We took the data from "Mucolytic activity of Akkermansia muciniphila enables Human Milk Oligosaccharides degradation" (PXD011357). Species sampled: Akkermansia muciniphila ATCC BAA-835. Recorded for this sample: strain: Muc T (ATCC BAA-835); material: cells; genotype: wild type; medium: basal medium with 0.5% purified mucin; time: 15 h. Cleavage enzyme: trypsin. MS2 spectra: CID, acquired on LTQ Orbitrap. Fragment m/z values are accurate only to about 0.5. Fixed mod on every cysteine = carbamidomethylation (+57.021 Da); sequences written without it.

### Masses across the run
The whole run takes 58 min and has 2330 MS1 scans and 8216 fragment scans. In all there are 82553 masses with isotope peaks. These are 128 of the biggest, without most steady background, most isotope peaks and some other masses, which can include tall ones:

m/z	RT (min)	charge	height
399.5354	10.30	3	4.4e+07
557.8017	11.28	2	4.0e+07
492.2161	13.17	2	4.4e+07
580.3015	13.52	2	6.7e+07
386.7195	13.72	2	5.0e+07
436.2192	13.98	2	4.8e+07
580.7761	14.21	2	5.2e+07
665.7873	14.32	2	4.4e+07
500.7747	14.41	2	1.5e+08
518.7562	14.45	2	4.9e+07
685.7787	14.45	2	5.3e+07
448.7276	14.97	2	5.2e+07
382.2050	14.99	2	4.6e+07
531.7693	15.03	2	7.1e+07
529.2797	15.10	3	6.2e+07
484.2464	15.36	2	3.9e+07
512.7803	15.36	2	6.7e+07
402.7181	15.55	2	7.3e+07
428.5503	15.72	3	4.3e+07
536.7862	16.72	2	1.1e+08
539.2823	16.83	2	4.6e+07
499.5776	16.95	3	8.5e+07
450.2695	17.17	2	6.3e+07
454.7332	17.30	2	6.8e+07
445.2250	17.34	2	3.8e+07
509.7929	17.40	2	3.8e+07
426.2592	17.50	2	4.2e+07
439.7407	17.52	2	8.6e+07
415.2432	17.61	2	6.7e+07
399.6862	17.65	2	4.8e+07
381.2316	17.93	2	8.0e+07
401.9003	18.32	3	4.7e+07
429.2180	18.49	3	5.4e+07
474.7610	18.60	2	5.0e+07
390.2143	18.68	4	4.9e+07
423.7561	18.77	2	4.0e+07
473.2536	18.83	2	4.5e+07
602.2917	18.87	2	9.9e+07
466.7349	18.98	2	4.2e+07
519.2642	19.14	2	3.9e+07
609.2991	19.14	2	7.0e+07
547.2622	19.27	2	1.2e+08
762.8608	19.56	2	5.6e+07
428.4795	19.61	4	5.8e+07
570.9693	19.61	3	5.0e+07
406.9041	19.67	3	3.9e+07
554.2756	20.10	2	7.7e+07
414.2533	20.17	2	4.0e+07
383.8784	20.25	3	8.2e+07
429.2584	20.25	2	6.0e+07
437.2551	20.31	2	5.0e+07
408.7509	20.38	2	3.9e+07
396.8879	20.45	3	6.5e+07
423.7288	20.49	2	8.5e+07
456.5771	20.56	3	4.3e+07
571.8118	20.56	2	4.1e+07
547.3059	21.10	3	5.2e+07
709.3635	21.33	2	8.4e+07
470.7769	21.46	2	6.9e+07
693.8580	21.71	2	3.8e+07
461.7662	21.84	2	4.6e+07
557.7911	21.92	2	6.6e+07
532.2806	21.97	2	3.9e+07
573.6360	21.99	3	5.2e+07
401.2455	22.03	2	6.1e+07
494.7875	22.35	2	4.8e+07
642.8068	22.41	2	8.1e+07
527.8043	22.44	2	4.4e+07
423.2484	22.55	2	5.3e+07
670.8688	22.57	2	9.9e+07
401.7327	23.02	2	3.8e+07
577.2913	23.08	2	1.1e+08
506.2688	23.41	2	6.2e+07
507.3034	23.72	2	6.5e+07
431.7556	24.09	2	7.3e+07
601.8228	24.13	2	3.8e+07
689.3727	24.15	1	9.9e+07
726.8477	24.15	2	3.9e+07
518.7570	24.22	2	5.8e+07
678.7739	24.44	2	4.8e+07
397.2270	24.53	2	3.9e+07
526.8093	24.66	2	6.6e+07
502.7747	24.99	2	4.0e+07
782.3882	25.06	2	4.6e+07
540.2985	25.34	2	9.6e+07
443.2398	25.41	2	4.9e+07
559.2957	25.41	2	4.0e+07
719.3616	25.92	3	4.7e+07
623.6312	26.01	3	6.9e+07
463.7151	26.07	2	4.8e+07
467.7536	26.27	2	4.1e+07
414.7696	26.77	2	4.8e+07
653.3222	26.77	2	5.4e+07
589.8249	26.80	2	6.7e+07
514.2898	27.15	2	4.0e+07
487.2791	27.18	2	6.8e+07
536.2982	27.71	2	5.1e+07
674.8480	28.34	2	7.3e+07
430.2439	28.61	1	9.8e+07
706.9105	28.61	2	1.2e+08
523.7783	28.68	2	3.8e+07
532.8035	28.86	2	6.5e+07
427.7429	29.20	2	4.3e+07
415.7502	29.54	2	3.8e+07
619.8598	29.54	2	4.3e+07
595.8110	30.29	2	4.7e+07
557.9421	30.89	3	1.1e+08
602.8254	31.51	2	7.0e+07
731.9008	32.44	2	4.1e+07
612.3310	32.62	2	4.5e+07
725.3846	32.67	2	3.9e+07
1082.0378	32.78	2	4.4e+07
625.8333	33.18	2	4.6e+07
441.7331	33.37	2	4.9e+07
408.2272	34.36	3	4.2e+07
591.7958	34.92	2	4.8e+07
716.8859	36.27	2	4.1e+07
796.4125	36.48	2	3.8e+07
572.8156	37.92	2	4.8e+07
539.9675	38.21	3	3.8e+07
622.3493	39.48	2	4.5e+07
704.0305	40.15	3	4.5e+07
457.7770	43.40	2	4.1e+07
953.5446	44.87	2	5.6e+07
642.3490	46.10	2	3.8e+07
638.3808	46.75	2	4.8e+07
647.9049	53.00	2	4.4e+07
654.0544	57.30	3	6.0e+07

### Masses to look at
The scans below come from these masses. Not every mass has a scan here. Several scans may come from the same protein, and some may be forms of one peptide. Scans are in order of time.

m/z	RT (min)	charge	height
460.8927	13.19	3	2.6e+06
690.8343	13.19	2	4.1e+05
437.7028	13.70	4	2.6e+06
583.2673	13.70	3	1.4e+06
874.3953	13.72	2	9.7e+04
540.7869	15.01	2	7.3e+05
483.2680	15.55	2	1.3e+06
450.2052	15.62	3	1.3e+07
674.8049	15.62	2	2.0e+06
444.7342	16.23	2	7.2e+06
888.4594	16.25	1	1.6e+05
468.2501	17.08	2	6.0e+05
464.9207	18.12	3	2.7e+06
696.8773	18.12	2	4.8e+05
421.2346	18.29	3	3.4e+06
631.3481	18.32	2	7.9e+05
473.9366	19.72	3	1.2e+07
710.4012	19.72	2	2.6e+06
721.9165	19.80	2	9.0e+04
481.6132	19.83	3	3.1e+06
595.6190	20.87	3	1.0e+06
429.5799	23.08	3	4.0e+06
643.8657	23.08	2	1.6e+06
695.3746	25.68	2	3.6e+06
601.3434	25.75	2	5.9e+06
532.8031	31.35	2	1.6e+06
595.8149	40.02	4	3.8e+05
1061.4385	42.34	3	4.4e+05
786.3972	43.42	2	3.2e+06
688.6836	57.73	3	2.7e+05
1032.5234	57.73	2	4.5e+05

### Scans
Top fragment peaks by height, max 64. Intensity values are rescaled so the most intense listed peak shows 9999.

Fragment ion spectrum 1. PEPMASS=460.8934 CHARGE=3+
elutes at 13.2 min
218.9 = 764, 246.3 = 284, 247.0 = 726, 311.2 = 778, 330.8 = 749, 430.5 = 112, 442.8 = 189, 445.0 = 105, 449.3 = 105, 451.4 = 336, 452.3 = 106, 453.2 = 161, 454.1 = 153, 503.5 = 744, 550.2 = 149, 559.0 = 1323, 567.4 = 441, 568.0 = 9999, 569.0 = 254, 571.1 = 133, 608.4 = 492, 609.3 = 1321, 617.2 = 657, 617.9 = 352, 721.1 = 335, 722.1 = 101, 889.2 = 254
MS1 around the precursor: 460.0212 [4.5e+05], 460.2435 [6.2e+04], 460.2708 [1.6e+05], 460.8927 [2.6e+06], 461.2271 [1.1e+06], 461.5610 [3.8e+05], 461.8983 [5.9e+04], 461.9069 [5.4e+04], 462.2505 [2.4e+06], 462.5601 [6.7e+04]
Fragment ions: 246.3 (y2 +VK), 330.8 (y5 2+ +ERE), 617.2 (y10 2+), 247.0 (b2 +FV), 721.1 (b6), 559.0 (y9-H2O 2+ or b9-H2O 2+), 568.0 (y9 2+ or b9 2+), 609.3 (b10-NH3 2+ or b10-H2O 2+), 722.1 (b6 iso1)
Best match: FVETEDEREVK - almost certain
Source protein: Pseudouridine synthase (Amuc_0242, B2UMD6)

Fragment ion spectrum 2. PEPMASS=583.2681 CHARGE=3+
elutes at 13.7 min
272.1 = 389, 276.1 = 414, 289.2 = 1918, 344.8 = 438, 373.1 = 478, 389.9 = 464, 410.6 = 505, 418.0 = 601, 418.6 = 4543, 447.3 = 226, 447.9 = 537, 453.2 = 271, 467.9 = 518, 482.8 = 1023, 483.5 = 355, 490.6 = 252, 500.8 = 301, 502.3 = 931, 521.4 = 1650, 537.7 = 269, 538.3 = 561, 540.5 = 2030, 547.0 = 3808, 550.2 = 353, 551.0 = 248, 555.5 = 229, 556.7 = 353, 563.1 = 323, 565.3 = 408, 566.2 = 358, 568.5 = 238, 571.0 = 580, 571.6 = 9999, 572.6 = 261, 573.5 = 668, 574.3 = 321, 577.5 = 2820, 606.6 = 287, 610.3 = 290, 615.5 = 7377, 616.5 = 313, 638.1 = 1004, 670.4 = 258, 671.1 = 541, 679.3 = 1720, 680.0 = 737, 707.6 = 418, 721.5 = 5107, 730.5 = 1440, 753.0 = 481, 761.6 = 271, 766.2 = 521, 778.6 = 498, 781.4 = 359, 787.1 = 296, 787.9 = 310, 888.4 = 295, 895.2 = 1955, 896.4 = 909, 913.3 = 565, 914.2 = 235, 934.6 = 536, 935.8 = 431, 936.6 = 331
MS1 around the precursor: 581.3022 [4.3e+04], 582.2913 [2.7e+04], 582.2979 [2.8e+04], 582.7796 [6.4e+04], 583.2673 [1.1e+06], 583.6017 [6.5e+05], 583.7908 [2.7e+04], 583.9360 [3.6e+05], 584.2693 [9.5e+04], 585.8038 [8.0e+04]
Fragment ions: 289.2 (y2 +NR), 574.3 (y4 +RE), 721.5 (y5 +F), 418.6 (y7 2+ +GG), 482.8 (y8 2+ +E), 547.0 (y9 2+ +Q), 615.5 (y10 2+ +H), 679.3 (y11 2+ +Q), 753.0 (y12 2+ +F), 521.4 (y13 3+ +G), 540.5 (y14 3+ +G), 913.3 (b8), 730.5 (b13 2+), 502.3 (y12 3+ or b5-NH3), 577.5 (precursor-H2O 3+), 914.2 (b8 iso1)
Best match: EGGFQHQEGGFRENR - almost certain
Source protein: Pseudouridine synthase (Amuc_0242, B2UMD6)

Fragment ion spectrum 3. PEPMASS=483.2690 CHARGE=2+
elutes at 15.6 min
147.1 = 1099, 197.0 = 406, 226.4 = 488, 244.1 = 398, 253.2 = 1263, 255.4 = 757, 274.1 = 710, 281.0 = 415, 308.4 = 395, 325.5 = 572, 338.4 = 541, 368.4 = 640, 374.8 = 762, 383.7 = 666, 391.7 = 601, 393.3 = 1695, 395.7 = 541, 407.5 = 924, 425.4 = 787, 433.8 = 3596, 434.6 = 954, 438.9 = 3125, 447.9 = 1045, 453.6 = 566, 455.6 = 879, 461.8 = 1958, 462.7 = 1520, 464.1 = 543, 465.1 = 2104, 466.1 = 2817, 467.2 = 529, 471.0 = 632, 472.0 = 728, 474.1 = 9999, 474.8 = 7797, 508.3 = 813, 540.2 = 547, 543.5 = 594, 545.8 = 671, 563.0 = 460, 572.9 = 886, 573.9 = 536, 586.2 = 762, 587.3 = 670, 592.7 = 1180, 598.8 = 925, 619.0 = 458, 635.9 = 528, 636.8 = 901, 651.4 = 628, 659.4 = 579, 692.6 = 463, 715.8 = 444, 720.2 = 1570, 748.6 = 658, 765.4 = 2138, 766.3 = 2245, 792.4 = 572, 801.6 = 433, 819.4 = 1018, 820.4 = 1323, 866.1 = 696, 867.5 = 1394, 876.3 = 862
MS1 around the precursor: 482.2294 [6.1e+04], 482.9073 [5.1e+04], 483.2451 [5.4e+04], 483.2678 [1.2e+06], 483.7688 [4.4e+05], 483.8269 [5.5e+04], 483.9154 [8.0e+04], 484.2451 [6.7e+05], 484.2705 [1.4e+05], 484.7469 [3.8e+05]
Fragment ions: 147.1 (y1 +K), 393.3 (y3 +FV), 508.3 (y4 +D), 765.4 (y6 +EK), 433.8 (y7 2+ +T), 720.2 (b6), 819.4 (b7 +V), 801.6 (b7-H2O), 474.1 (precursor-H2O 2+)
Best match: VTEKDFVK - almost certain
Source protein: Pseudouridine synthase (Amuc_0242, B2UMD6)

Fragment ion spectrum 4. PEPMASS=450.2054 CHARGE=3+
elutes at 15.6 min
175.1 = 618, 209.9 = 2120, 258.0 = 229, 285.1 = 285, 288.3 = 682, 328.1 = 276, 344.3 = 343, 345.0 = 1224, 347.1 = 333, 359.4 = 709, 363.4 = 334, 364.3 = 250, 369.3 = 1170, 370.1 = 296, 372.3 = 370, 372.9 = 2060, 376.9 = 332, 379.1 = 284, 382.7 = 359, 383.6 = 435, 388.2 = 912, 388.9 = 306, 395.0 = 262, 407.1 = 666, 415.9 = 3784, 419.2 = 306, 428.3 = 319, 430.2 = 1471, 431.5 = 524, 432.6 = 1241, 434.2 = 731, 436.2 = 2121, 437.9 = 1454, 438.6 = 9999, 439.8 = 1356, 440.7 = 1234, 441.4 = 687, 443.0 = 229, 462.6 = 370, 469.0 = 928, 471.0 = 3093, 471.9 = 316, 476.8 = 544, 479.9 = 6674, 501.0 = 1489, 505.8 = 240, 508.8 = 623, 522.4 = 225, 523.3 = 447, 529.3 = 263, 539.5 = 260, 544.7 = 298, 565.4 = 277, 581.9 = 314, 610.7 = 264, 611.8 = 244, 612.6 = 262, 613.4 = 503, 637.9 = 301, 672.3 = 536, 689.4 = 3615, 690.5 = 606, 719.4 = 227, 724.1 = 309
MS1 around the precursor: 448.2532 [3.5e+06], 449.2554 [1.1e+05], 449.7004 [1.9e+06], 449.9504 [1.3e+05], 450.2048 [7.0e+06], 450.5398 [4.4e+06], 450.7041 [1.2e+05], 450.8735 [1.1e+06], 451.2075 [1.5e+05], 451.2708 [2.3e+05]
Against scan 2, this peptide measures about 399.19 Da lighter. Shifted by that mass, divided by the ion's charge: scan 2's y4 to 175.1 (y1 here), y10 2+ to 415.9 (y7 2+ here), y11 2+ to 479.9 (y8 2+ here), y13 3+ to 388.2 (y10 3+ here).
Fragment ions: 175.1 (y1 +R), 379.1 (y3 +GF), 436.2 (y4 +G), 565.4 (y5 +E), 415.9 (y7 2+ +HQ), 479.9 (y8 2+ +Q), 369.3 (y9 3+ +F), 388.2 (y10 3+ +G)
Best match: EGGFQHQEGGFR - almost certain
Source protein: Pseudouridine synthase (Amuc_0242, B2UMD6)

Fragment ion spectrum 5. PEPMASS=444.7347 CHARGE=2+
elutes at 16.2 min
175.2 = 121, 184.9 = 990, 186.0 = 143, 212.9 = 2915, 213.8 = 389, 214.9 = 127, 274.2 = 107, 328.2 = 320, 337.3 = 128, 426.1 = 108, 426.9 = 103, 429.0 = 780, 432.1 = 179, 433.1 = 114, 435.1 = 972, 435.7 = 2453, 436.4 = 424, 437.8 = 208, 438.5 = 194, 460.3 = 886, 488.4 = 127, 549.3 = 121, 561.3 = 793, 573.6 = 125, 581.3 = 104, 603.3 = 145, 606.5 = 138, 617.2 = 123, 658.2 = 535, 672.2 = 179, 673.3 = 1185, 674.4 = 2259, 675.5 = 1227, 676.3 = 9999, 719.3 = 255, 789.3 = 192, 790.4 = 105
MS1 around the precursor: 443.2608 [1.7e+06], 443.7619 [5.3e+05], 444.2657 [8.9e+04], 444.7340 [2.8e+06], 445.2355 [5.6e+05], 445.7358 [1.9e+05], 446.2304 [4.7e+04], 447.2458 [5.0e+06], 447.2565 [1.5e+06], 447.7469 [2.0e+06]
Fragment ions: 460.3 (y4), 561.3 (y5 +T), 676.3 (y6 +D), 212.9 (b2 +VI), 328.2 (b3 +D), 658.2 (y6-H2O), 184.9 (a2), 435.7 (precursor-H2O 2+)
Best match: VIDTPGMR - almost certain
Source protein: Pseudouridine synthase (Amuc_0242, B2UMD6)

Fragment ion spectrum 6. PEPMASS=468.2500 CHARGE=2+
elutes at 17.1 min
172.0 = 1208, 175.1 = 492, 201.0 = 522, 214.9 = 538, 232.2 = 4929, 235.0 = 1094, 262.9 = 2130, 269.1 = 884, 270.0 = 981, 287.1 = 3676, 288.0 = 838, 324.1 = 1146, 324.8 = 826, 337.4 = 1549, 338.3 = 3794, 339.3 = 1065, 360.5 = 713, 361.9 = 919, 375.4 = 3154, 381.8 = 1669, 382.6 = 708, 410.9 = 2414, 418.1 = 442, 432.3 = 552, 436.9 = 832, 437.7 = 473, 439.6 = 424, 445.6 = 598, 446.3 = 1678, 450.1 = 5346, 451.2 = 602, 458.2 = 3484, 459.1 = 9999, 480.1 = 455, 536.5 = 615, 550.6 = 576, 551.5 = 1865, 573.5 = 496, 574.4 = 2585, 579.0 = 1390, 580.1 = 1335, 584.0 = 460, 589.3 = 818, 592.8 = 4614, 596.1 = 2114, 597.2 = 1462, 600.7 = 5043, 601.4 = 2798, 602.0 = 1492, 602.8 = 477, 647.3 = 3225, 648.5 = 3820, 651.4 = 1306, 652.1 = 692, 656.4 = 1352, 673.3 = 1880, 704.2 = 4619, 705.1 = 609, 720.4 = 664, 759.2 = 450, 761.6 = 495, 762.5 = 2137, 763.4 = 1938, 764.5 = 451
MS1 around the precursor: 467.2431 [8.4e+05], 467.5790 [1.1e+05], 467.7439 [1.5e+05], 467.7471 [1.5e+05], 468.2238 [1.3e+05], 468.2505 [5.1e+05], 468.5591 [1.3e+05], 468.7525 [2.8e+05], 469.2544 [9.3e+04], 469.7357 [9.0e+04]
Fragment ions: 175.1 (y1 +R), 232.2 (y2 +G), 446.3 (y4 +VD), 574.4 (y5 +K), 673.3 (y6 +V), 337.4 (y6 2+), 410.9 (y7 2+ +F), 262.9 (b2 +DF), 361.9 (b3 +V), 589.3 (b5 +KV), 704.2 (b6 +D), 656.4 (y6-NH3), 235.0 (a2), 459.1 (precursor-H2O 2+), 705.1 (b6 iso1)
Best match: DFVKVDGR - highly likely
Source protein: Pseudouridine synthase (Amuc_0242, B2UMD6)

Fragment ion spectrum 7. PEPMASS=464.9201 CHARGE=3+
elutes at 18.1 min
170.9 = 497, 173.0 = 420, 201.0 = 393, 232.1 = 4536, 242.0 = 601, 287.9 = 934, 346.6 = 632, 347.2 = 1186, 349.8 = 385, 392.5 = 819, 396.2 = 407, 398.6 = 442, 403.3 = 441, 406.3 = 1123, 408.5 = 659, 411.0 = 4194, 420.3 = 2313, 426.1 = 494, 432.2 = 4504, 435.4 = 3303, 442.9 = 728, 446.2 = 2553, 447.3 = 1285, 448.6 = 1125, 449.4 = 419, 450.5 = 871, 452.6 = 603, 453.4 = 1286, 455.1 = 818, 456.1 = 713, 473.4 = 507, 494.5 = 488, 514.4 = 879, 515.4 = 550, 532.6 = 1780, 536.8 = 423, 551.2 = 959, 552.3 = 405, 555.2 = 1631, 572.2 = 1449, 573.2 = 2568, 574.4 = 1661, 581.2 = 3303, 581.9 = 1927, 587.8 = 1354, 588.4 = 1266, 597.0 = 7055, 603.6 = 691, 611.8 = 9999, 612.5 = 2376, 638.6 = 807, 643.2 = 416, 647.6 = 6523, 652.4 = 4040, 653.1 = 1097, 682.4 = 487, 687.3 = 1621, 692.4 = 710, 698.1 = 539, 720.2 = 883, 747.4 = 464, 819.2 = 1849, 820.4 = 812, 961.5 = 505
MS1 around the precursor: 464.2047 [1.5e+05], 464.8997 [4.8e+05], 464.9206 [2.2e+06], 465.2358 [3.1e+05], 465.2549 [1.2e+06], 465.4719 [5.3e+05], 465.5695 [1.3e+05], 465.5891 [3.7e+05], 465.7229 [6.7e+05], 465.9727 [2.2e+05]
Compared with scan 3, the neutral mass is about 427.22 Da heavier. Shared peaks include scan 3's b6. Moved by the same mass, divided by the ion's charge: that scan's y3 to 820.4 (y7 here), y7 2+ to 647.6 (y11 2+ here).
Fragment ions: 232.1 (y2 +GR), 347.2 (y3 +D), 446.2 (y4 +V), 820.4 (y7 +FVK), 411.0 (y7 2+), 532.6 (y9 2+ +KD), 597.0 (y10 2+ +E), 647.6 (y11 2+ +T), 432.2 (y11 3+), 201.0 (b2 +VT), 573.2 (b5 +EKD), 720.2 (b6 +F), 581.2 (b10 2+), 638.6 (y11-H2O 2+), 555.2 (b5-H2O)
Best match: VTEKDFVKVDGR - almost certain
Source protein: Pseudouridine synthase (Amuc_0242, B2UMD6)

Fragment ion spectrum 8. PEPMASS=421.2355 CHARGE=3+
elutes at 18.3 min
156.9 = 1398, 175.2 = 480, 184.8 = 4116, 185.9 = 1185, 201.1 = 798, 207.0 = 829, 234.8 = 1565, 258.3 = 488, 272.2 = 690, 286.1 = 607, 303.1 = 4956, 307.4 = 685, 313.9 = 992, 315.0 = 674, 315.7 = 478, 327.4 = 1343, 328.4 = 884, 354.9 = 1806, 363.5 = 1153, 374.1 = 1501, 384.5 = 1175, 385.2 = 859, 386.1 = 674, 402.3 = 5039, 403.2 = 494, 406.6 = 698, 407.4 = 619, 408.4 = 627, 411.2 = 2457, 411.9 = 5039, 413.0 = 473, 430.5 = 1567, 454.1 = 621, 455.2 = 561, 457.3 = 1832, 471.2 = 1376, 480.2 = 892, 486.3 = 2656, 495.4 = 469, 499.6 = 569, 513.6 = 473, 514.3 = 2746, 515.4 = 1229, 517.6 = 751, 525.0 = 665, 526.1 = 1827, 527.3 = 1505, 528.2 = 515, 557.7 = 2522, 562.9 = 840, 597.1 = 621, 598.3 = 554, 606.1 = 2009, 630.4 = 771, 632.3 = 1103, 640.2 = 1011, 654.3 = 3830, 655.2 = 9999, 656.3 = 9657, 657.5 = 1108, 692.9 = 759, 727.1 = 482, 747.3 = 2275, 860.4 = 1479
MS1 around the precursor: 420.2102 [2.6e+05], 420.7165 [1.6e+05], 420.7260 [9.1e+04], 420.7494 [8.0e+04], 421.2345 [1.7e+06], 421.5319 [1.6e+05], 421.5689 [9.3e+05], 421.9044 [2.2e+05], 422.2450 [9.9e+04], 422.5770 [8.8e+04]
Fragment ions: 175.2 (y1 +R), 303.1 (y2 +Q), 402.3 (y3 +V), 258.3 (y4 2+ +L), 630.4 (y5 +D), 315.7 (y5 2+), 514.3 (y9 2+), 557.7 (y10 2+ +S), 632.3 (b6), 747.3 (b7 +D), 374.1 (b7 2+), 860.4 (b8 +L), 480.2 (b9 2+ +V), 286.1 (y2-NH3), 385.2 (y3-NH3), 471.2 (b9-H2O 2+), 207.0 (a2), 403.2 (y3 iso1)
Best match: FSKPTADLVQR - almost certain
Source protein: Argininosuccinate lyase (argH, B2UQD9)

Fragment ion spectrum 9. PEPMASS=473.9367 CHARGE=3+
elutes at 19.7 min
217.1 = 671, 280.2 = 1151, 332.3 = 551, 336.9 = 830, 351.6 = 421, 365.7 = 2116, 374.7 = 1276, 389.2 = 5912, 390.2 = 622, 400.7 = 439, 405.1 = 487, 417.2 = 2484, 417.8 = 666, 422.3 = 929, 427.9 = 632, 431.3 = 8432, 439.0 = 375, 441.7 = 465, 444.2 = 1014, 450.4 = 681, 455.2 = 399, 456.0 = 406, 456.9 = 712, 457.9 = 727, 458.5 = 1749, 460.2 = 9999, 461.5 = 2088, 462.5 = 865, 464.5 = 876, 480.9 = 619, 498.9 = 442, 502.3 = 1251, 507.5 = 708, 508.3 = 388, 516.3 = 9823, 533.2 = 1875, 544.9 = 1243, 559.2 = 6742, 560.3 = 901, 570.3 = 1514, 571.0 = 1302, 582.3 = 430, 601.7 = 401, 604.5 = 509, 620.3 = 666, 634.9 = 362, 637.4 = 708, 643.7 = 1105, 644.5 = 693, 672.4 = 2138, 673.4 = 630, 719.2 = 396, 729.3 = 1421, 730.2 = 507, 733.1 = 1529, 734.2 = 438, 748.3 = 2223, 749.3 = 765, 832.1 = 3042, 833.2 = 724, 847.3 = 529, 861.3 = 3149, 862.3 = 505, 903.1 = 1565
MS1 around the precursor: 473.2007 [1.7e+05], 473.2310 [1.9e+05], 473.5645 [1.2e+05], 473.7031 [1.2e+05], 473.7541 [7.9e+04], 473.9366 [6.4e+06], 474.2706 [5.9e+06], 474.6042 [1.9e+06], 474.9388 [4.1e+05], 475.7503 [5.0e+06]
Fragment ions: 332.3 (y4), 389.2 (y5 +G), 460.2 (y6 +A), 559.2 (y7 +V), 280.2 (y7 2+), 672.4 (y8 +L), 336.9 (y8 2+), 400.7 (y9 2+ +Q), 405.1 (b3 +KYL), 533.2 (b5 +GA), 620.3 (b6 +S), 748.3 (b7 +Q), 374.7 (b7 2+), 861.3 (b8 +L), 431.3 (b8 2+), 516.3 (b10 2+ +VA), 544.9 (b11 2+ +G), 601.7 (b13 2+ +GG), 365.7 (b7-H2O 2+), 422.3 (b8-H2O 2+), 444.2 (y10 2+ or b4-H2O), 390.2 (y5 iso1), 560.3 (y7 iso1), 673.4 (y8 iso1), 749.3 (b7 iso1), 862.3 (b8 iso1)
Best match: KYLGASQLVAGGGAK - almost certain
Source protein: Pseudouridine synthase (Amuc_0242, B2UMD6)

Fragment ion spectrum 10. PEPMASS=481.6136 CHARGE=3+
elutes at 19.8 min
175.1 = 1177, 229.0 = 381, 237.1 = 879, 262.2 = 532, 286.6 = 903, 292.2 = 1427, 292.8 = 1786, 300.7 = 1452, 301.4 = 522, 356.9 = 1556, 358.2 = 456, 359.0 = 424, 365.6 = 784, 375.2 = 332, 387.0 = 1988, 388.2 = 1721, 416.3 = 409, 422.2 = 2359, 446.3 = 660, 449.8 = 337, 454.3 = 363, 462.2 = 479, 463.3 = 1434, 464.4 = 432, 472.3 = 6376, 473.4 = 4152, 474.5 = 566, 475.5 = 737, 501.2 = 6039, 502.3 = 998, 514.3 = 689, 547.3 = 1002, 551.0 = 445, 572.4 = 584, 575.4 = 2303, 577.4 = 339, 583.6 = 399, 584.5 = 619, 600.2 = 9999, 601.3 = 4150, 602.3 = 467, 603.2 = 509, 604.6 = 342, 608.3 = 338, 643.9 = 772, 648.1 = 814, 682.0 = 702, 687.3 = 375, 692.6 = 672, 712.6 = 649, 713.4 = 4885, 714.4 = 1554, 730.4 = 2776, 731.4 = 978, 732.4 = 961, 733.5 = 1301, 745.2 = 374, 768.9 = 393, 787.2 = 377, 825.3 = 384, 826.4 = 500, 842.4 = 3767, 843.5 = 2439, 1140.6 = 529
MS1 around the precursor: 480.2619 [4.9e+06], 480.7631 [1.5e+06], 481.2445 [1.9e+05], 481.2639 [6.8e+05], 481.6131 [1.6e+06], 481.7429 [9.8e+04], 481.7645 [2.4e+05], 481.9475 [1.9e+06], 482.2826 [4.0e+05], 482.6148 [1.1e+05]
Fragment ions: 175.1 (y1 +R), 416.3 (y3 +LK), 237.1 (y4 2+ +G), 601.3 (y5 +Q), 730.4 (y6 +E), 365.6 (y6 2+), 472.3 (y8 2+ +VL), 608.3 (y10 2+ +CI), 643.9 (y11 2+ +A), 388.2 (b3 +RAC), 501.2 (b4 +I), 600.2 (b5 +V), 300.7 (b5 2+), 713.4 (b6 +L), 842.4 (b7 +E), 514.3 (b9 2+ +QG), 1140.6 (b10 +L), 422.2 (y7 2+ or b7 2+), 502.3 (b4 iso1), 602.3 (y5 iso1), 714.4 (b6 iso1), 731.4 (y6 iso1)
Best match: RACIVLEQGLKR - almost certain
Source protein: Pseudouridine synthase (Amuc_0242, B2UMD6)

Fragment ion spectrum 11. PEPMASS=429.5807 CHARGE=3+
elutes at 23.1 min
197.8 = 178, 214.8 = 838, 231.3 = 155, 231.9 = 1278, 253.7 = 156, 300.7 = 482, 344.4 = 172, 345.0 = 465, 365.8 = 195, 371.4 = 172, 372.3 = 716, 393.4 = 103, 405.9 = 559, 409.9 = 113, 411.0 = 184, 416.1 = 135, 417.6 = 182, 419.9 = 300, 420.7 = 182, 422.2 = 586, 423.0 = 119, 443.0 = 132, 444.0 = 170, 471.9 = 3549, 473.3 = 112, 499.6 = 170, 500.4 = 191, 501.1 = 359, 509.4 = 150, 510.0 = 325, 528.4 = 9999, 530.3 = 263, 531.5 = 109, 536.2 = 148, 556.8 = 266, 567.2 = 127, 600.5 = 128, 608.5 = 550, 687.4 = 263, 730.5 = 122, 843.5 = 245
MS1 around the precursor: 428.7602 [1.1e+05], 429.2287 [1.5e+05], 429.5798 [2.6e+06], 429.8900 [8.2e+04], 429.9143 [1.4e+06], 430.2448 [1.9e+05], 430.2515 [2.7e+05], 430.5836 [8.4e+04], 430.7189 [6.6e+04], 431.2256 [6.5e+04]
Compared with scan 10, this peptide measures about 156.10 Da lighter. The peaks in common include that scan's y8 2+ and y10 2+. Moved by the same mass: scan 10's b3 to 231.9 (b2 here), b4 to 345.0 (b3 here).
Fragment ions: 843.5 (y7), 422.2 (y7 2+), 471.9 (y8 2+ +V), 528.4 (y9 2+ +I), 608.5 (y10 2+ +C), 405.9 (y10 3+), 231.9 (b2 +AC), 345.0 (b3 +I), 556.8 (b10 2+), 214.8 (b2-NH3)
Best match: ACIVLEQGLKR - almost certain
Source protein: Pseudouridine synthase (Amuc_0242, B2UMD6)

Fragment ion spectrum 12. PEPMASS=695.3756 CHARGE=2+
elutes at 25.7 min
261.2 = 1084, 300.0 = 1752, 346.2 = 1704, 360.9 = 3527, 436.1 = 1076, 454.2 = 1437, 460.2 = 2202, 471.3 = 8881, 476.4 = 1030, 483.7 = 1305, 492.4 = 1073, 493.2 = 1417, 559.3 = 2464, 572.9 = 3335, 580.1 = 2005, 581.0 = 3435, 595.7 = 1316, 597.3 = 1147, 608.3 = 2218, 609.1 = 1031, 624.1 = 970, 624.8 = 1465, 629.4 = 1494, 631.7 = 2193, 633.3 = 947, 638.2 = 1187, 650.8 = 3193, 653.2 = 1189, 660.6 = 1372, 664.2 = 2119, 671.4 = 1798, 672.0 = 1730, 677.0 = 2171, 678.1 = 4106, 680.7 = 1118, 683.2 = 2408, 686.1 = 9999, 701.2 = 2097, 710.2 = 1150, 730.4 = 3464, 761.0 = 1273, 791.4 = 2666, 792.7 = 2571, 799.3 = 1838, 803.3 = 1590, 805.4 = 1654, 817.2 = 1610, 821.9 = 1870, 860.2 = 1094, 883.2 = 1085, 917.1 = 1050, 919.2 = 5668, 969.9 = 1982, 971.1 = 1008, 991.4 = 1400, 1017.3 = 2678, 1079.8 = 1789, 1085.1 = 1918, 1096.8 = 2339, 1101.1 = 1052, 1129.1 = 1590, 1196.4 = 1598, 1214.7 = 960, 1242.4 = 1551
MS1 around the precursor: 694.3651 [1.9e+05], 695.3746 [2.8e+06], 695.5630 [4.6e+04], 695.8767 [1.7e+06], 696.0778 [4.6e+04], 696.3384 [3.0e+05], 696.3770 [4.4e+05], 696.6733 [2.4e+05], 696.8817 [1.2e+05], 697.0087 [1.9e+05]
Fragment ions: 261.2 (y2 +NK), 471.3 (y4 +PL), 629.4 (y6 +GT), 730.4 (y7 +T), 817.2 (y8 +S), 1017.3 (y10 +SI), 460.2 (b5), 572.9 (b6 +I), 919.2 (b10), 454.2 (y4-NH3), 650.8 (y13-H2O 2+), 686.1 (precursor-H2O 2+)
Best match: AVAMSISTGTPLNK - almost certain
Source protein: Argininosuccinate lyase (argH, B2UQD9)

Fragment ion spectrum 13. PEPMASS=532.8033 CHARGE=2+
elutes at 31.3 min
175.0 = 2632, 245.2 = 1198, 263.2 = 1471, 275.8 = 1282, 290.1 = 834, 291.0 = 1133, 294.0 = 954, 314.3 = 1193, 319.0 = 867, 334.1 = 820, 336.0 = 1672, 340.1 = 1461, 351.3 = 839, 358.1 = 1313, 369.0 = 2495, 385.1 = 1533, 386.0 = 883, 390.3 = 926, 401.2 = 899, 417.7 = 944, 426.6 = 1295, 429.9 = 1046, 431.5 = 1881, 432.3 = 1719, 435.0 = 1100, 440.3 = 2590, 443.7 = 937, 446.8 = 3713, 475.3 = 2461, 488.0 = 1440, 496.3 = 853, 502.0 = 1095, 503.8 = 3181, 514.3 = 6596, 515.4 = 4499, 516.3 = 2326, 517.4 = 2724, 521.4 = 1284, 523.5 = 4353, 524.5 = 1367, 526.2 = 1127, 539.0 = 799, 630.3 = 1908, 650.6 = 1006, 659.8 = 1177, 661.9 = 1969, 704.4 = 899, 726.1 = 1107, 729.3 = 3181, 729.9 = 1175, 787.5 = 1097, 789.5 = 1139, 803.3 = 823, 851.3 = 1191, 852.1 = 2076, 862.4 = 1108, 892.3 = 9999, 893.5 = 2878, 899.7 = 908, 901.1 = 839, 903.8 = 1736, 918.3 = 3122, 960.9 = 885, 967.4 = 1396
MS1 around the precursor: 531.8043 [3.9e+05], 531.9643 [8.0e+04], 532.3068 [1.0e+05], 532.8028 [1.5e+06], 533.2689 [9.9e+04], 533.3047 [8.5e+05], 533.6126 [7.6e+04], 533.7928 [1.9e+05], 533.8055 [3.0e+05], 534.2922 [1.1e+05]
Fragment ions: 630.3 (y5), 729.3 (y6 +V), 892.3 (y7 +Y), 446.8 (y7 2+), 336.0 (b3 +TAY), 918.3 (b8), 523.5 (precursor-H2O 2+)
Best match: TAYVQELLK - about even; TAYVQELIK - about even
Leucine and isoleucine cannot be told apart here.
Source protein: VWFA domain-containing protein (Amuc_0136, B2ULT6)

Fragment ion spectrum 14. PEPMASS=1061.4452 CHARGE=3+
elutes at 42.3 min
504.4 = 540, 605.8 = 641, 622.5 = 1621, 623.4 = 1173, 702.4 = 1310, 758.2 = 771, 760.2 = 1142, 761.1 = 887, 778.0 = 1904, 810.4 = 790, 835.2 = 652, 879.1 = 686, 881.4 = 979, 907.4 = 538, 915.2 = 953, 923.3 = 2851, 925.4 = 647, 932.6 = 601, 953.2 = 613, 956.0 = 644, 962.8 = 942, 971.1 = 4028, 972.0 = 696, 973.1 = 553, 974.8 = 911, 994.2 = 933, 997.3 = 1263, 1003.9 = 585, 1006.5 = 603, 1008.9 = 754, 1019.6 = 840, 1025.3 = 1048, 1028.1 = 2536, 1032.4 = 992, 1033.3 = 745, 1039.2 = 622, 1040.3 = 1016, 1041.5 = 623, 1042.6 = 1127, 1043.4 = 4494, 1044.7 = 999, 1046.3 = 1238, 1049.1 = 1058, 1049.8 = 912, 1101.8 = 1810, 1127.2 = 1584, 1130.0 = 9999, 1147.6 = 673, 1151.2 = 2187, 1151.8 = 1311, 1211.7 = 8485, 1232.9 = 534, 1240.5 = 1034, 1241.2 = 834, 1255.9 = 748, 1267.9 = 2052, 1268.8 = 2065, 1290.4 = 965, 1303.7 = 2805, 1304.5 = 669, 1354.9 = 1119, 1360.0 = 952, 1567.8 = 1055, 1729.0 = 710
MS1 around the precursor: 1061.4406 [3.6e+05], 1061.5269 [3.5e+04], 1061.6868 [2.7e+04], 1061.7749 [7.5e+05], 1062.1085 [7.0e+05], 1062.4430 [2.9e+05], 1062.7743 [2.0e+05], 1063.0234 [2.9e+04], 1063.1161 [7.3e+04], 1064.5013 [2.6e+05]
Fragment ions: 504.4 (y4), 702.4 (y6 +PT), 923.3 (y16 2+), 971.1 (y17 2+ +P), 1151.8 (y20 2+ +VFN), 1232.9 (y21 2+ +Y), 1290.4 (y22 2+ +D), 1354.9 (y23 2+ +E), 881.4 (b8), 1241.2 (b22 2+), 1019.6 (y18-H2O 2+), 1042.6 (b19-H2O 2+), 994.2 (b18 2+ or y8)
Best match: GVDSDEDYVFNPEDFEAGDSYEPTPEMK - highly likely
Source protein: Pseudouridine synthase (Amuc_0242, B2UMD6)

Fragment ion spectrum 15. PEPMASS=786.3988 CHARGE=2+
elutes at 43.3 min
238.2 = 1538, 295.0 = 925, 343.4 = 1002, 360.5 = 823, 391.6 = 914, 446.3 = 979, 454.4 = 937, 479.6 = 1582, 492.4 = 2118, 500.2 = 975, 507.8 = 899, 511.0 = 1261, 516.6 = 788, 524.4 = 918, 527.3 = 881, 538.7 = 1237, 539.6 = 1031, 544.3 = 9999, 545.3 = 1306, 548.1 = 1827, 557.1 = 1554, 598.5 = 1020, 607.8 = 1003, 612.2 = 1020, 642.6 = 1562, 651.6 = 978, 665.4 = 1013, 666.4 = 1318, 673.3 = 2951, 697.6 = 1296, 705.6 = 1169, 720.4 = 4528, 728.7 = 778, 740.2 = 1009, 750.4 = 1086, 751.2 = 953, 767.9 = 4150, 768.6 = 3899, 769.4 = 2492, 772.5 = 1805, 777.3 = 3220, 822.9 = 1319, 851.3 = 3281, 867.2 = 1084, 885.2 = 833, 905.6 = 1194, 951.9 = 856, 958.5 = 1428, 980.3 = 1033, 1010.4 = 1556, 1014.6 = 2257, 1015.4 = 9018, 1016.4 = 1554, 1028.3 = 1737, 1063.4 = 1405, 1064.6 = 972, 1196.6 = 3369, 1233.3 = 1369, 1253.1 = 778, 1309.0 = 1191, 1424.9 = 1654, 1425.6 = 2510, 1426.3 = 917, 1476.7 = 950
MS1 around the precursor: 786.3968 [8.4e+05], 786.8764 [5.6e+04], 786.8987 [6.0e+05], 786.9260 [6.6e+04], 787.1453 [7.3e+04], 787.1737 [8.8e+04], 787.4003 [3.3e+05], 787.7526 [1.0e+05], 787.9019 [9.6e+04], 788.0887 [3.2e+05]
Fragment ions: 544.3 (y5), 673.3 (y6 +E), 958.5 (y9 +GDL), 1015.4 (y10 +G), 557.1 (b5), 1028.3 (b10), 1425.6 (b14), 527.3 (y5-NH3), 1010.4 (b10-H2O), 777.3 (precursor-H2O 2+), 545.3 (y5 iso1), 1016.4 (y10 iso1)
Best match: IGSLWGGDLEPGGWK - highly likely
Source protein: Pseudouridine synthase (Amuc_0242, B2UMD6)

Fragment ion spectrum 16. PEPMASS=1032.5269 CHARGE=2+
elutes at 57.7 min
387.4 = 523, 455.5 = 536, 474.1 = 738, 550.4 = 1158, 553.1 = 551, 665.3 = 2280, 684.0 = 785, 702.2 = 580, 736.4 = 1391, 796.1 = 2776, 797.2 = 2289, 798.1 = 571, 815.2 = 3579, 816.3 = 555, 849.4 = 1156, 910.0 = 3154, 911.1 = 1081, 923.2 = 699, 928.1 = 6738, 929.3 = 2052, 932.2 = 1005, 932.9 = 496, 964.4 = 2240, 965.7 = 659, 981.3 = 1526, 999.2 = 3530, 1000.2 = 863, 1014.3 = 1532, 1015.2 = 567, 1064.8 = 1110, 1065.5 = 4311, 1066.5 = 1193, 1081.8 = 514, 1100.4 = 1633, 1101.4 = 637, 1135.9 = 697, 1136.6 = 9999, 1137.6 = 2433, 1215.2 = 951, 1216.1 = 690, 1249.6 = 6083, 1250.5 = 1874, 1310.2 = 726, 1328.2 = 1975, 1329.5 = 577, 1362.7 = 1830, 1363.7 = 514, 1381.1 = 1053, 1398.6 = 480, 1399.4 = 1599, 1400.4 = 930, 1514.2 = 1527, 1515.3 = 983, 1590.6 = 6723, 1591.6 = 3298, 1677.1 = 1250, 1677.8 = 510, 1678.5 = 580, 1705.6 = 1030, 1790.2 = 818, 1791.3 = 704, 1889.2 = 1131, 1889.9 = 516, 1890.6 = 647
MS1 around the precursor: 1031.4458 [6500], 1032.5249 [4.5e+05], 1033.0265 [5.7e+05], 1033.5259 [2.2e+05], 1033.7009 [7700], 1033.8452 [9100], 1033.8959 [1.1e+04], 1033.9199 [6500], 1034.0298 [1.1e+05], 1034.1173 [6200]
Fragment ions: 550.4 (y4), 665.3 (y5 +D), 736.4 (y6 +A), 849.4 (y7 +L), 964.4 (y8 +D), 1065.5 (y9 +T), 1136.6 (y10 +A), 1249.6 (y11 +L), 1362.7 (y12 +L), 1590.6 (y14 +PM), 796.1 (y14 2+), 1705.6 (y15 +D), 932.2 (y17 2+ +AS), 474.1 (b5), 702.2 (b7 +PM), 815.2 (b8 +L), 928.1 (b9 +L), 999.2 (b10 +A), 1100.4 (b11 +T), 1215.2 (b12 +D), 1399.4 (b14 +LA), 1677.8 (b16 +DY), 923.2 (y17-H2O 2+), 553.1 (b6-H2O), 684.0 (b7-H2O), 981.3 (b10-H2O), 816.3 (b8 iso1), 929.3 (b9 iso1), 1000.2 (b10 iso1), 1066.5 (y9 iso1), 1101.4 (b11 iso1), 1137.6 (y10 iso1), 1216.1 (b12 iso1), 1250.5 (y11 iso1), 1363.7 (y12 iso1), 1400.4 (b14 iso1), 1591.6 (y14 iso1)
Best match: EAASDPMLLATDLADYLVR - almost certain
Source protein: Argininosuccinate lyase (argH, B2UQD9)

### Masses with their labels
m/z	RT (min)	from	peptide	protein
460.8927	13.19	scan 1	FVETEDEREVK	Pseudouridine synthase (B2UMD6)
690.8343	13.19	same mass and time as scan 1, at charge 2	FVETEDEREVK	Pseudouridine synthase (B2UMD6)
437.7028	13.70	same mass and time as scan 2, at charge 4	EGGFQHQEGGFRENR	Pseudouridine synthase (B2UMD6)
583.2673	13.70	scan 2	EGGFQHQEGGFRENR	Pseudouridine synthase (B2UMD6)
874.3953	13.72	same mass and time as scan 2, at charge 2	EGGFQHQEGGFRENR	Pseudouridine synthase (B2UMD6)
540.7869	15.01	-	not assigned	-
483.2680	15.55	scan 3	VTEKDFVK	Pseudouridine synthase (B2UMD6)
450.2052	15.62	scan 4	EGGFQHQEGGFR	Pseudouridine synthase (B2UMD6)
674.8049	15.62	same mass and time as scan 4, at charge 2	EGGFQHQEGGFR	Pseudouridine synthase (B2UMD6)
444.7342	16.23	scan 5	VIDTPGMR	Pseudouridine synthase (B2UMD6)
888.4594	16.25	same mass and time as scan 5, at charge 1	VIDTPGMR	Pseudouridine synthase (B2UMD6)
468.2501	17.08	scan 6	DFVKVDGR	Pseudouridine synthase (B2UMD6)
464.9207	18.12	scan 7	VTEKDFVKVDGR	Pseudouridine synthase (B2UMD6)
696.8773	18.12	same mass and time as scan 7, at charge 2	VTEKDFVKVDGR	Pseudouridine synthase (B2UMD6)
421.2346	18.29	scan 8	FSKPTADLVQR	argH
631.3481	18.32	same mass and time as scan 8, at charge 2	FSKPTADLVQR	argH
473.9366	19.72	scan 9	KYLGASQLVAGGGAK	Pseudouridine synthase (B2UMD6)
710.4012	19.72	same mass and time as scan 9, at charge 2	KYLGASQLVAGGGAK	Pseudouridine synthase (B2UMD6)
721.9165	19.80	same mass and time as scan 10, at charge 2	RACIVLEQGLKR	Pseudouridine synthase (B2UMD6)
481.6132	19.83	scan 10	RACIVLEQGLKR	Pseudouridine synthase (B2UMD6)
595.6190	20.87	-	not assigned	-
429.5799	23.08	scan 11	ACIVLEQGLKR	Pseudouridine synthase (B2UMD6)
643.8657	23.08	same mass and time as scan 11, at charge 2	ACIVLEQGLKR	Pseudouridine synthase (B2UMD6)
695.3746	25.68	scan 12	AVAMSISTGTPLNK	argH
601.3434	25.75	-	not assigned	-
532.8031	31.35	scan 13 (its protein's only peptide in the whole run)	TAYVQELLK (I or L uncertain)	VWFA domain-containing protein (B2ULT6) (rests on one peptide)
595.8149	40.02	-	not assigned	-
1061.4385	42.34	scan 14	GVDSDEDYVFNPEDFEAGDSYEPTPEMK	Pseudouridine synthase (B2UMD6)
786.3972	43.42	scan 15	IGSLWGGDLEPGGWK	Pseudouridine synthase (B2UMD6)
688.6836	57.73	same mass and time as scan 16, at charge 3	EAASDPMLLATDLADYLVR	argH
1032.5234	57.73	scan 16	EAASDPMLLATDLADYLVR	argH

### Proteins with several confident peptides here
- Scans 1, 2, 3, 4, 5, 6, 7, 9, 10, 11, 14 and 15: 12 peptides of Pseudouridine synthase (Amuc_0242, B2UMD6). These scans cover residues 46-65, 183-194, 215-229, 248-262, 269-296, 299-309 and 373-387 of its 467 residues.
- Scans 8, 12 and 16: 3 peptides of Argininosuccinate lyase (argH, B2UQD9). These scans cover residues 9-19, 358-376 and 391-404 of its 458 residues.